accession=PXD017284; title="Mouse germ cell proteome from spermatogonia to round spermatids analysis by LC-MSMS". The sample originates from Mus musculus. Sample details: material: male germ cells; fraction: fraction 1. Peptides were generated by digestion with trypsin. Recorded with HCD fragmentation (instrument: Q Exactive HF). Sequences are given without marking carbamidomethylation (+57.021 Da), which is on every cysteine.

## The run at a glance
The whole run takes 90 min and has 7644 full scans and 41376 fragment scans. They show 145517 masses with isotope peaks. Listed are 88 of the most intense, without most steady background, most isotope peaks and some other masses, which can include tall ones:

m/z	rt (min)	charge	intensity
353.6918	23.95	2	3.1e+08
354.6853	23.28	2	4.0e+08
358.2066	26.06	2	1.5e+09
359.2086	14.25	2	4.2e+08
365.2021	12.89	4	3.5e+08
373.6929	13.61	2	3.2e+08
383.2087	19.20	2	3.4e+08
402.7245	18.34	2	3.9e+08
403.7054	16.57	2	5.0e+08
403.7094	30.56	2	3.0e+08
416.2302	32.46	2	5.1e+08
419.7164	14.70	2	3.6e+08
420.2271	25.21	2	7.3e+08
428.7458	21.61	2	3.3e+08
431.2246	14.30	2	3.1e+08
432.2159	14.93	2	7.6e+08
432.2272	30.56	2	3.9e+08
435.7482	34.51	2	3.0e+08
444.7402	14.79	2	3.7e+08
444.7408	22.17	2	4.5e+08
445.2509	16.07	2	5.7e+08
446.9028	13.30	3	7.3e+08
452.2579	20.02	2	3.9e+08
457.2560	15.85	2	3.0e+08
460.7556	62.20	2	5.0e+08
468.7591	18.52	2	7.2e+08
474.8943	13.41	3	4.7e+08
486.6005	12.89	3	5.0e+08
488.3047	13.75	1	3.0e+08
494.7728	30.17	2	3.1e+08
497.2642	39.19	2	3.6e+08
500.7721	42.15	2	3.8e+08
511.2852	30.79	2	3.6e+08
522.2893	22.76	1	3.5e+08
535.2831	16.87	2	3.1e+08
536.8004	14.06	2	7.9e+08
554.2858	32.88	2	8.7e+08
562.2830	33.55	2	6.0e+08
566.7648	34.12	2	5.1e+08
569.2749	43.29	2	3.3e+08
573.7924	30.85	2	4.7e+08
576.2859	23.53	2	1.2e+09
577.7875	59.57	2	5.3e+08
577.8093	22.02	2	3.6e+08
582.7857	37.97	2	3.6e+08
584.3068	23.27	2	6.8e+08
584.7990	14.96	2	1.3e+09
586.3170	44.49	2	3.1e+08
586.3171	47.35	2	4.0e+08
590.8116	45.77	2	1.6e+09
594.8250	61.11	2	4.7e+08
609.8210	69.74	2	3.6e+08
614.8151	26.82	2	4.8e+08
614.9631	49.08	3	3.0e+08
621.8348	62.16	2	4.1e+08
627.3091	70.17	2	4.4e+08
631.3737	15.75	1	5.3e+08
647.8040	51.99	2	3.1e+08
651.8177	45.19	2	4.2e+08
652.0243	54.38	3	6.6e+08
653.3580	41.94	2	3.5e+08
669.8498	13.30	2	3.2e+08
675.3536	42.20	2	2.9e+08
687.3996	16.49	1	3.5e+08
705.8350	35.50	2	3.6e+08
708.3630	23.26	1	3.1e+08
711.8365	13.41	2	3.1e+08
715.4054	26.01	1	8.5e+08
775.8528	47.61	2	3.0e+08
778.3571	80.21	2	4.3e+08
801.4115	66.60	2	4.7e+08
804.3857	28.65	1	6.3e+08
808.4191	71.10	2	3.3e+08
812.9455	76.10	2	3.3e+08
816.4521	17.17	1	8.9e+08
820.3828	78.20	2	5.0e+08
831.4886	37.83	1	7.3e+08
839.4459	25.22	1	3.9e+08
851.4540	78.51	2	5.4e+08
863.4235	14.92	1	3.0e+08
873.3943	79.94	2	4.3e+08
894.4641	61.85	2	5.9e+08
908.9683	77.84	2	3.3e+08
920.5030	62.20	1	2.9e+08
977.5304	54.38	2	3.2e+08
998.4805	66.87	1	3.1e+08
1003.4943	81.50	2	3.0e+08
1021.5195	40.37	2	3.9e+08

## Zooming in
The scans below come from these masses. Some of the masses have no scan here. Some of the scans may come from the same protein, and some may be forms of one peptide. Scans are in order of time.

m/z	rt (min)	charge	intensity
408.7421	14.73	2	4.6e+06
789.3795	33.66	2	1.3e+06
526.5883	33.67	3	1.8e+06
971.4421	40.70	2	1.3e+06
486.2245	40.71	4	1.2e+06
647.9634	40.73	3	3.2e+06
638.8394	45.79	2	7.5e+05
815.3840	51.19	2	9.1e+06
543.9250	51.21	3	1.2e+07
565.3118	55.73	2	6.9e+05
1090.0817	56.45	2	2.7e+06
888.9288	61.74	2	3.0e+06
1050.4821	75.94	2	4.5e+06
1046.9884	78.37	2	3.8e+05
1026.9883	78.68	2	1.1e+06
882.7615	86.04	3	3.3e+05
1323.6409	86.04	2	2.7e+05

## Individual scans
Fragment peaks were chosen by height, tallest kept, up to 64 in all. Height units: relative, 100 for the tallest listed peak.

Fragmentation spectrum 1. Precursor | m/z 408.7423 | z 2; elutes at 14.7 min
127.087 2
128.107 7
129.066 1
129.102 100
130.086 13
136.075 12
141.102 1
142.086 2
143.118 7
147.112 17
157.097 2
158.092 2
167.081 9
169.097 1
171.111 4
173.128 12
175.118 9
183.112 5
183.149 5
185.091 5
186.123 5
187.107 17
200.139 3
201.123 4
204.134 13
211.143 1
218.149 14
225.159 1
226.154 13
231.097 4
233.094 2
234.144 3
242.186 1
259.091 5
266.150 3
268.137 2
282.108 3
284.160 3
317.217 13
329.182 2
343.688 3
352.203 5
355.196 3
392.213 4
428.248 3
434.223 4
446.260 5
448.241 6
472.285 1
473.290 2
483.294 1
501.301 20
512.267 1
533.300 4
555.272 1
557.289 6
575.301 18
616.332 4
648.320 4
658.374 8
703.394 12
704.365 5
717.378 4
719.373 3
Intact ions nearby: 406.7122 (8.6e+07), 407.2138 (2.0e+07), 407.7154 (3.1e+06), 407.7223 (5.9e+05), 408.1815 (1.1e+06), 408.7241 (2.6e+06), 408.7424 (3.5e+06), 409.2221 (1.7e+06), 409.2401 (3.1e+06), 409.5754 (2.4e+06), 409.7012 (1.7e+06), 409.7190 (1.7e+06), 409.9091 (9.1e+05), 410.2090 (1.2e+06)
Match: LKEEIGK
P(correct): 60%
Alternative assignments: LKEELGK, 35%
Protein: Core histone macro-H2A.2 (Macroh2a2, Q8CCK0) (or a close relative)
Assignments (first sequence):
  147.112 y1+
  204.134 y2+
  317.217 y3+
  446.260 y4+
  575.301 y5+
  703.394 y6+
  352.203 y6++
  242.186 b2+
  129.102 y1-H2O+
  130.086 y1-NH3+
  186.123 y2-H2O+
  187.107 y2-NH3+
  428.248 y4-H2O+
  557.289 y5-H2O+
  343.688 y6-NH3++
  225.159 b2-NH3+

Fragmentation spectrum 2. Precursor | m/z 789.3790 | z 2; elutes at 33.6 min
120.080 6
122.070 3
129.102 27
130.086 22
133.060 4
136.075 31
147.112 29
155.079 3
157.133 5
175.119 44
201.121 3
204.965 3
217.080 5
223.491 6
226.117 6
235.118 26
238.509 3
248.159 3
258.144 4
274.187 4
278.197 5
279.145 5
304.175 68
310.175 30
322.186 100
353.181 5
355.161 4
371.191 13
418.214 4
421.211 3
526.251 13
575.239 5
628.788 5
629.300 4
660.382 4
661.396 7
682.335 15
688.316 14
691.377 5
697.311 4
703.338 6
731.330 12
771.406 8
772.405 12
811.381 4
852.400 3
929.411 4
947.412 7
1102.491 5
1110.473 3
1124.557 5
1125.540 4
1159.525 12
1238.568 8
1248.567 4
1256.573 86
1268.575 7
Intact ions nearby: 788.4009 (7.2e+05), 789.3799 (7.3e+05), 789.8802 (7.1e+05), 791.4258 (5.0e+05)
Match: AIHPGAGYEGVSEYK
P(correct): 99%
Protein: Dedicator of cytokinesis protein 5 (Dock5, B2RY04)
Assignments:
  147.112 y1+
  310.175 y2+
  526.251 y4+
  682.335 y6+
  811.381 y7+
  1102.491 y10+
  1159.525 y11+
  1256.573 y12+
  628.788 y12++
  697.311 y13++
  322.186 b3+
  1268.575 b13+
  129.102 y1-H2O+
  130.086 y1-NH3+
  421.211 y3-H2O+
  1238.568 y12-H2O+
  688.316 y13-H2O++
  304.175 b3-H2O+
  157.133 a2+
  155.079 int. PG
  217.080 int. SE
  226.117 int. PGA
  235.118 int. HP
  575.239 int. PGAGYE
  136.075 imm(Y)

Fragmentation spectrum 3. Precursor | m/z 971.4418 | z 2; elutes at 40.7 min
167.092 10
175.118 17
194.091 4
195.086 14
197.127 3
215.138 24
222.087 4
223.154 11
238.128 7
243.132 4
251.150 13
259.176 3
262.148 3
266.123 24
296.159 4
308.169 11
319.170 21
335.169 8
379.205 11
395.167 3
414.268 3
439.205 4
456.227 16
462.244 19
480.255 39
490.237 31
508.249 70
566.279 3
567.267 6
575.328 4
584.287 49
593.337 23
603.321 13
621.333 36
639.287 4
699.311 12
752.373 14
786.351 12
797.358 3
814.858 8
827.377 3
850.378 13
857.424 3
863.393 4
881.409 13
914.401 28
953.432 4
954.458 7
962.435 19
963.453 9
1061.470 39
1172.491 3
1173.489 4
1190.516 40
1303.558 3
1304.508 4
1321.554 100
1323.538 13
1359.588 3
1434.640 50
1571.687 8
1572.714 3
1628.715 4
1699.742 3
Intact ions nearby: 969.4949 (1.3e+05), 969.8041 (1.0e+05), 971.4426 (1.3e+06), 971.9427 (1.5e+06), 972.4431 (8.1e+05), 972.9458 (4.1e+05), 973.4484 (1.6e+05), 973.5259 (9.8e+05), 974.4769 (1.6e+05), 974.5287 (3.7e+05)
Match: EIAGHIMEFSQDQHGSR
P(correct): 99%
Protein: Pumilio homolog 1 (Pum1, Q80U78)
Assignments:
  175.118 y1+
  262.148 y2+
  319.170 y3+
  456.227 y4+
  584.287 y5+
  699.311 y6+
  827.377 y7+
  914.401 y8+
  1061.470 y9+
  1190.516 y10+
  1321.554 y11+
  1434.640 y12+
  1571.687 y13+
  786.351 y13++
  1628.715 y14+
  814.858 y14++
  1699.742 y15+
  850.378 y15++
  243.132 b2+
  508.249 b5+
  621.333 b6+
  752.373 b7+
  881.409 b8+
  439.205 y4-NH3+
  566.279 y5-H2O+
  567.267 y5-NH3+
  1172.491 y10-H2O+
  1173.489 y10-NH3+
  1303.558 y11-H2O+
  1304.508 y11-NH3+
  296.159 b3-H2O+
  490.237 b5-H2O+
  603.321 b6-H2O+
  863.393 b8-H2O+
  215.138 a2+
  480.255 a5+
  593.337 a6+
  962.435 parent-H2O++
  167.092 int. GH-CO
  195.086 int. GH
  223.154 int. HI-CO
  238.128 int. QH-CO
  251.150 int. HI
  266.123 int. QH
  308.169 int. GHI
  379.205 int. IAGH

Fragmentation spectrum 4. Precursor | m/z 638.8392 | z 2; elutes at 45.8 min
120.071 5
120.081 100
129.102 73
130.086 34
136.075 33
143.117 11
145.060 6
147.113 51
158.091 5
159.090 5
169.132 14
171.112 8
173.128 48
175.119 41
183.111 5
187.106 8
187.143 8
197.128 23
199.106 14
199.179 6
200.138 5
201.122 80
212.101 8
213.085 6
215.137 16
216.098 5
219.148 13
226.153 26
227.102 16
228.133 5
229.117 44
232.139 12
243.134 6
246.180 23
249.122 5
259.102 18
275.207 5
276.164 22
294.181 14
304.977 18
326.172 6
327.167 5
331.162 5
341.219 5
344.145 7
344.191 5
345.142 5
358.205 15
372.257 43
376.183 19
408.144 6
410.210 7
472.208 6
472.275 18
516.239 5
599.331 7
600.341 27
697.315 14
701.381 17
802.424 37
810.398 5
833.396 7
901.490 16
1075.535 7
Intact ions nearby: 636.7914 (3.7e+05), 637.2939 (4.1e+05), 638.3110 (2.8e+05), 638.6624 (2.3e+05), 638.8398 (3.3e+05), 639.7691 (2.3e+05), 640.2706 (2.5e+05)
Match: DLFVTVDDPKK
P(correct): 99%
Protein: Sorting nexin-30 (Snx30, Q8CE50)
Assignments:
  147.113 y1+
  275.207 y2+
  372.257 y3+
  701.381 y6+
  802.424 y7+
  901.490 y8+
  229.117 b2+
  376.183 b3+
  129.102 y1-H2O+
  130.086 y1-NH3+
  201.122 a2+
  120.081 imm(F)

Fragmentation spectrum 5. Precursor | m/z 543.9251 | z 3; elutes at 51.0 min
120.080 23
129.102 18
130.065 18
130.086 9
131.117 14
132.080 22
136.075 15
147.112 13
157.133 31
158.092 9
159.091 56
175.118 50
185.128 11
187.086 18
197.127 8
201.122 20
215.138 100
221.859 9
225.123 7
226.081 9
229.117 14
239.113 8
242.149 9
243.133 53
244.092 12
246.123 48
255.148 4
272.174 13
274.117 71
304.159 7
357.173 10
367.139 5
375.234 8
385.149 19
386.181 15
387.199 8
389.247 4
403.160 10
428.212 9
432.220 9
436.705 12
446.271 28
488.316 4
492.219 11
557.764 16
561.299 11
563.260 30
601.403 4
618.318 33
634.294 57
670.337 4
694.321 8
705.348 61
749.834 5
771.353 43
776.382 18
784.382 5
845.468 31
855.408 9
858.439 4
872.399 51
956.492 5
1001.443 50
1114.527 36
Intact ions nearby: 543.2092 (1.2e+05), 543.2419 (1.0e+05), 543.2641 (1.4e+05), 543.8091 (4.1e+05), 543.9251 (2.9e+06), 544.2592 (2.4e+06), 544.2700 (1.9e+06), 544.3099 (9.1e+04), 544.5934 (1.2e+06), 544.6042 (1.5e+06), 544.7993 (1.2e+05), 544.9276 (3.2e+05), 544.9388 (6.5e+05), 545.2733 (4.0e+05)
Match: IESWLETHAMQER
P(correct): 99%
Protein: (E3-independent) E2 ubiquitin-conjugating enzyme UBE2O (Ube2o, Q6ZPJ3)
Assignments:
  175.118 y1+
  304.159 y2+
  432.220 y3+
  563.260 y4+
  634.294 y5+
  771.353 y6+
  386.181 y6++
  872.399 y7+
  436.705 y7++
  1001.443 y8+
  1114.527 y9+
  557.764 y9++
  694.321 y11++
  243.133 b2+
  158.092 y1-NH3+
  492.219 y8-H2O++
  749.834 y12-H2O++
  225.123 b2-H2O+
  215.138 a2+
  239.113 int. TH
  246.123 int. SW-CO
  274.117 int. SW
  385.149 int. ESW-H2O
  387.199 int. SWL
  403.160 int. ESW
  159.091 imm(W)
Probably co-isolated: ALQDLENAASGDATVR (3+), giving b2+ 185.128, y3+ 375.234, b4+ 428.212, y4+ 446.271, y5+ 561.299, y6+ 618.318, b6+ 670.337, y7+ 705.348, y8+ 776.382, b7+ 784.382

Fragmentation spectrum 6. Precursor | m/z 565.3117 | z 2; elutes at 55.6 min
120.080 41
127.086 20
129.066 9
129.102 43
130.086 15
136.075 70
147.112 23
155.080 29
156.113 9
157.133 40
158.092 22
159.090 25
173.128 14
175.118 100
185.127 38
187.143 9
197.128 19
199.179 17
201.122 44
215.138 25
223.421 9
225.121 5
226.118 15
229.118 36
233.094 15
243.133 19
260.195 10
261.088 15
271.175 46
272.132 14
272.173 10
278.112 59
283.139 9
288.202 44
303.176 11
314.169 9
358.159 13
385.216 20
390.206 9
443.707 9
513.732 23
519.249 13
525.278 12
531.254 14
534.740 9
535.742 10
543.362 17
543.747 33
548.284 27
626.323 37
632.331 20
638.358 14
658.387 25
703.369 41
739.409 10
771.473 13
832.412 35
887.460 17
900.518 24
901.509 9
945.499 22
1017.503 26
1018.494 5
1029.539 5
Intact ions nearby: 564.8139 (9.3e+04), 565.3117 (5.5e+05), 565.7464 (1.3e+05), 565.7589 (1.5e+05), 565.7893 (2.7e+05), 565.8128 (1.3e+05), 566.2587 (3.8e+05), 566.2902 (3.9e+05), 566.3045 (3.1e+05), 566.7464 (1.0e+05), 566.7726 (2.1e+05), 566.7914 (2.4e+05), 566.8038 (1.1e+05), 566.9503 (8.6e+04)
Match: ALLEALETNR
P(correct): 99%
Protein: Centrosomal protein of 78 kDa (Cep78, Q6IRU7)
Assignments:
  175.118 y1+
  390.206 y3+
  519.249 y4+
  632.331 y5+
  703.369 y6+
  832.412 y7+
  945.499 y8+
  185.127 b2+
  158.092 y1-NH3+
  272.132 y2-NH3+
  157.133 a2+
  314.169 int. LEA

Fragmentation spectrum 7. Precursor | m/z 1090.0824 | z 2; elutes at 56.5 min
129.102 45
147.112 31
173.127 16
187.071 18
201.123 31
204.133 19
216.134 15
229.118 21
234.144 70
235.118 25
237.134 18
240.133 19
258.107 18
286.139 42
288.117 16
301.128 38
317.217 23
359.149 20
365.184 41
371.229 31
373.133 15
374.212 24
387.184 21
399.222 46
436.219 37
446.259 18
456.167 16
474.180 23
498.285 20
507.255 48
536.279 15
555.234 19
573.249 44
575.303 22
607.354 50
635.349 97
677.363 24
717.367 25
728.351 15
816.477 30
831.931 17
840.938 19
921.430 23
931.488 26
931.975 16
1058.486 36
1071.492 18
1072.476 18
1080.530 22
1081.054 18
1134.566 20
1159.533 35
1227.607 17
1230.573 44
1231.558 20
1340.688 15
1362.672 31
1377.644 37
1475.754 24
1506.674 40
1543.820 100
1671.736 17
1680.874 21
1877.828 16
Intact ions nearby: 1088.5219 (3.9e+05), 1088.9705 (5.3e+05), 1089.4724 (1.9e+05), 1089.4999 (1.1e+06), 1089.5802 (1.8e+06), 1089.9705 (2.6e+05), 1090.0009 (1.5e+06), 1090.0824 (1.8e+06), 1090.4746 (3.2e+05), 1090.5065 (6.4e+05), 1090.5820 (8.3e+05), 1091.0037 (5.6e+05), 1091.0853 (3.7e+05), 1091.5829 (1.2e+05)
Match: VEGIVHPTTAEIDLKEEIGK selected as M+1
P(correct): 99%
Protein: Core histone macro-H2A.2 (Macroh2a2, Q8CCK0)
Assignments:
  147.112 y1+
  204.133 y2+
  317.217 y3+
  446.259 y4+
  575.303 y5+
  816.477 y7+
  1543.820 y14+
  1680.874 y15+
  840.938 y15++
  229.118 b2+
  286.139 b3+
  399.222 b4+
  498.285 b5+
  635.349 b6+
  1134.566 b11+
  1362.672 b13+
  1475.754 b14+
  931.488 b17++
  129.102 y1-H2O+
  831.931 y15-H2O++
  201.123 a2+
  371.229 a4+
  607.354 a6+
  1081.054 parent-NH3++
  387.184 int. KEE

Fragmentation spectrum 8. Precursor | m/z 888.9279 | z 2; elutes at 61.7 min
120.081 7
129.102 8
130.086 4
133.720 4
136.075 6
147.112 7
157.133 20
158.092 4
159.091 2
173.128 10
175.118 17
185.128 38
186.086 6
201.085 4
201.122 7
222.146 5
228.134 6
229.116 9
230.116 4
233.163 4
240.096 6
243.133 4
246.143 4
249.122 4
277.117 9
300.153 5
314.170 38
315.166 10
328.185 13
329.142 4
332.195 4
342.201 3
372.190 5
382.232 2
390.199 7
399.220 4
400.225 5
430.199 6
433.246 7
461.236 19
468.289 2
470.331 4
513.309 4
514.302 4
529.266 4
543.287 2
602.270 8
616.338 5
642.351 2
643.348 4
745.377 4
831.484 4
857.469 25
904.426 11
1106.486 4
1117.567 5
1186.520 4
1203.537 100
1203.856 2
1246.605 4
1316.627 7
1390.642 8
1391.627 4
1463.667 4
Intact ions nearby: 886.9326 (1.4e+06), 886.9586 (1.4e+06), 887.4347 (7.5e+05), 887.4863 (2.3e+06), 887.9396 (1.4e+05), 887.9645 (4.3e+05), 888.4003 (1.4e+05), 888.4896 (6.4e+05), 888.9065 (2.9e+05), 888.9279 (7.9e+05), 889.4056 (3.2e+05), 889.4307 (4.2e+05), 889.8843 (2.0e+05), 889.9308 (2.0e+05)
Match: ALEFIPSDQQNEMVR
P(correct): 99%
Protein: a variant or close relative of Pumilio homolog 1 (Pum1, Q80U78)
Assignments:
  175.118 y1+
  904.426 y7+
  1106.486 y9+
  1203.537 y10+
  602.270 y10++
  1316.627 y11+
  185.128 b2+
  314.170 b3+
  461.236 b4+
  158.092 y1-NH3+
  1186.520 y10-NH3+
  157.133 a2+
  433.246 a4+
  243.133 int. LE
  249.122 int. EF-CO
  277.117 int. EF
  372.190 int. LEF-H2O
  390.199 int. LEF
  120.081 imm(F)

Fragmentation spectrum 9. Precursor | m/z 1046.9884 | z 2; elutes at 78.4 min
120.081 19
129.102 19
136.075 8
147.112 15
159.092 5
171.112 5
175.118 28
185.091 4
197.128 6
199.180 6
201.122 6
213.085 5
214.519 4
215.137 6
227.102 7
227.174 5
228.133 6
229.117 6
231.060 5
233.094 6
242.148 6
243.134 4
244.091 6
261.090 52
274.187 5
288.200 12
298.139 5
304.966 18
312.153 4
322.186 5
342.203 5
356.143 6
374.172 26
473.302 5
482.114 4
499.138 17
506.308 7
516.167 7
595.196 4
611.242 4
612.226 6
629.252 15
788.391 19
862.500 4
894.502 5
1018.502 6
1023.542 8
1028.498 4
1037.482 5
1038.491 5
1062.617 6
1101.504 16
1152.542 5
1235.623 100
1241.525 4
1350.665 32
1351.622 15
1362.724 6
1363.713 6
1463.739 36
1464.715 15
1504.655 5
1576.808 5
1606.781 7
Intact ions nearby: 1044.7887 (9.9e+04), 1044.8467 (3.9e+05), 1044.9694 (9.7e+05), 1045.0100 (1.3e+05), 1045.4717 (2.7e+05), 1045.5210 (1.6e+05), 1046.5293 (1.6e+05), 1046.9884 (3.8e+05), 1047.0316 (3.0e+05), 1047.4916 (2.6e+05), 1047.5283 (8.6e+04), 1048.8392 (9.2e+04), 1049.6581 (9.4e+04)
Match: DDNGNILDPDETSTVALFR selected as M+1
P(correct): 99%
Protein: Dedicator of cytokinesis protein 5 (Dock5, B2RY04)
Assignments:
  175.118 y1+
  322.186 y2+
  506.308 y4+
  894.502 y8+
  1023.542 y9+
  1235.623 y11+
  1350.665 y12+
  1463.739 y13+
  1576.808 y14+
  231.060 b2+
  516.167 b5+
  629.252 b6+
  499.138 b5-NH3+
  611.242 b6-H2O+
  612.226 b6-NH3+
  1037.482 parent-H2O++
  171.112 int. VA
  185.091 int. DP-CO
  199.180 int. IL-CO
  201.122 int. TV
  213.085 int. DP
  227.174 int. IL
  228.133 int. NI
  229.117 int. LD
  342.203 int. ILD
  120.081 imm(F)

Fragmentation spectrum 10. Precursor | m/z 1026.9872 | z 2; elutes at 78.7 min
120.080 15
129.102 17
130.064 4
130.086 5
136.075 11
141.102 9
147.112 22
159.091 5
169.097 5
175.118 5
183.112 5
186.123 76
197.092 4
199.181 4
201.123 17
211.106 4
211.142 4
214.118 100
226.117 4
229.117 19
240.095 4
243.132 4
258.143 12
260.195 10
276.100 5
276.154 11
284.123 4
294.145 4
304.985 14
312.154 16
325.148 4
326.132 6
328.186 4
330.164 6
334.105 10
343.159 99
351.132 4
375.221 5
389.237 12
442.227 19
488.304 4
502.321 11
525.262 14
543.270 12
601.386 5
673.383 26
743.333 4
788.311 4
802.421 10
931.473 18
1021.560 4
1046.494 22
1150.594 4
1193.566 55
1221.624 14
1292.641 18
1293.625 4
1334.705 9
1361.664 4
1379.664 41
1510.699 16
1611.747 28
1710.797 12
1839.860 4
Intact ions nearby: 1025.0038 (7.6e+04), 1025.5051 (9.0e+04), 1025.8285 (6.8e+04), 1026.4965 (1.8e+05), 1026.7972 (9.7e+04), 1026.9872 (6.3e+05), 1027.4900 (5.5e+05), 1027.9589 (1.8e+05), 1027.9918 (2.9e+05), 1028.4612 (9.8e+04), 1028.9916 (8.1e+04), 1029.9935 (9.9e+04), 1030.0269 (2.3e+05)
Match: NVEVTMSVFDEEGNLLEK
P(correct): 99%
Protein: Dedicator of cytokinesis protein 5 (Dock5, B2RY04)
Assignments:
  147.112 y1+
  276.154 y2+
  389.237 y3+
  502.321 y4+
  673.383 y6+
  802.421 y7+
  931.473 y8+
  1046.494 y9+
  1193.566 y10+
  1292.641 y11+
  1379.664 y12+
  1510.699 y13+
  1611.747 y14+
  1839.860 y16+
  214.118 b2+
  343.159 b3+
  442.227 b4+
  543.270 b5+
  129.102 y1-H2O+
  130.086 y1-NH3+
  258.143 y2-H2O+
  197.092 b2-NH3+
  325.148 b3-H2O+
  326.132 b3-NH3+
  525.262 b5-H2O+
  743.333 b7-H2O+
  186.123 a2+
  183.112 int. VT-H2O
  201.123 int. VT
  211.106 int. VE-H2O
  229.117 int. VE
  243.132 int. LE
  312.154 int. EVT-H2O
  328.186 int. VEV
  330.164 int. EVT
  120.080 imm(F)

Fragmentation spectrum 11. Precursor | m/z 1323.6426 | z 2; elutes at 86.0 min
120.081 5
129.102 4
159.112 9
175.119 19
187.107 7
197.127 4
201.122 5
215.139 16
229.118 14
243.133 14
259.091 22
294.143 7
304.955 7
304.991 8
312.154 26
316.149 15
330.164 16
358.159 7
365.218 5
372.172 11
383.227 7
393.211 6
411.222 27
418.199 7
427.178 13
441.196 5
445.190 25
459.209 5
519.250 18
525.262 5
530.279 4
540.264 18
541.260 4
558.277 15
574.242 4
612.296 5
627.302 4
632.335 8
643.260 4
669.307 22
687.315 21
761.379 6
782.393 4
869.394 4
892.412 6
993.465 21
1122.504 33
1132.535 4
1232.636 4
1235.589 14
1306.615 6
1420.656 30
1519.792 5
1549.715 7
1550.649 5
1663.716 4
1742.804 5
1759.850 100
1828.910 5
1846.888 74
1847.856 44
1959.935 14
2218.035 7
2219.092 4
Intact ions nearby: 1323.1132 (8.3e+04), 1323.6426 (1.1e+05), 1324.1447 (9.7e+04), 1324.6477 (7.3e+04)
Match: EISVEEISPLENAIETMELTNER
P(correct): 99%
Protein: Dedicator of cytokinesis protein 5 (Dock5, B2RY04)
Assignments:
  175.119 y1+
  418.199 y3+
  519.250 y4+
  632.335 y5+
  761.379 y6+
  892.412 y7+
  993.465 y8+
  1122.504 y9+
  1235.589 y10+
  1306.615 y11+
  1420.656 y12+
  1549.715 y13+
  1759.850 y15+
  1846.888 y16+
  1959.935 y17+
  2218.035 y19+
  243.133 b2+
  330.164 b3+
  558.277 b5+
  687.315 b6+
  1742.804 y15-NH3+
  312.154 b3-H2O+
  411.222 b4-H2O+
  540.264 b5-H2O+
  669.307 b6-H2O+
  782.393 b7-H2O+
  215.139 a2+
  530.279 a5+
  159.112 int. SV-CO
  187.107 int. SV
  201.122 int. IS
  229.118 int. VE
  259.091 int. EE
  316.149 int. SVE
  358.159 int. VEE
  372.172 int. EEI
  445.190 int. SVEE
  459.209 int. EEIS
  525.262 int. PLENA

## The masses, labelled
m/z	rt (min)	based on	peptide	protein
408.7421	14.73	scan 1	LKEEIGK (I or L uncertain)	Macroh2a2 (or a close relative)
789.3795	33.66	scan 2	AIHPGAGYEGVSEYK	Dock5
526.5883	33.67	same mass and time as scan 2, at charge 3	AIHPGAGYEGVSEYK	Dock5
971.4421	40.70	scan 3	EIAGHIMEFSQDQHGSR	Pum1
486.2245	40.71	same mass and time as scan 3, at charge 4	EIAGHIMEFSQDQHGSR	Pum1
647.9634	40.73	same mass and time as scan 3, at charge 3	EIAGHIMEFSQDQHGSR	Pum1
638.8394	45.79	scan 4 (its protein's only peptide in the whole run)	DLFVTVDDPKK	Snx30 (rests on one peptide)
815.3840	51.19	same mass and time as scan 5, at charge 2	IESWLETHAMQER	Ube2o
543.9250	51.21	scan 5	IESWLETHAMQER	Ube2o
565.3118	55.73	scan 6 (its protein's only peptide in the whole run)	ALLEALETNR	Cep78 (rests on one peptide)
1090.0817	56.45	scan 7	VEGIVHPTTAEIDLKEEIGK selected as M+1	Macroh2a2
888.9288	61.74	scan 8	ALEFIPSDQQNEMVR	a variant or close relative of Pum1
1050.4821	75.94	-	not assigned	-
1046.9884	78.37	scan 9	DDNGNILDPDETSTVALFR selected as M+1	Dock5
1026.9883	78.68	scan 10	NVEVTMSVFDEEGNLLEK	Dock5
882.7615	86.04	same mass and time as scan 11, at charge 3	EISVEEISPLENAIETMELTNER	Dock5
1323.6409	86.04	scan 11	EISVEEISPLENAIETMELTNER	Dock5

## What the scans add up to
- Scans 1 and 7: 2 peptides of Core histone macro-H2A.2 (Macroh2a2, Q8CCK0). These scans cover residues 212-231 of its 372 residues. 1 of the peptides could also come from a close relative.
- Scans 2, 9, 10 and 11: 4 peptides of Dedicator of cytokinesis protein 5 (Dock5, B2RY04). These scans cover residues 167-185, 465-497 and 1506-1528 of its 1868 residues.
- Scans 3 and 8: 2 peptides of Pumilio homolog 1 (Pum1, Q80U78) or of its close relatives.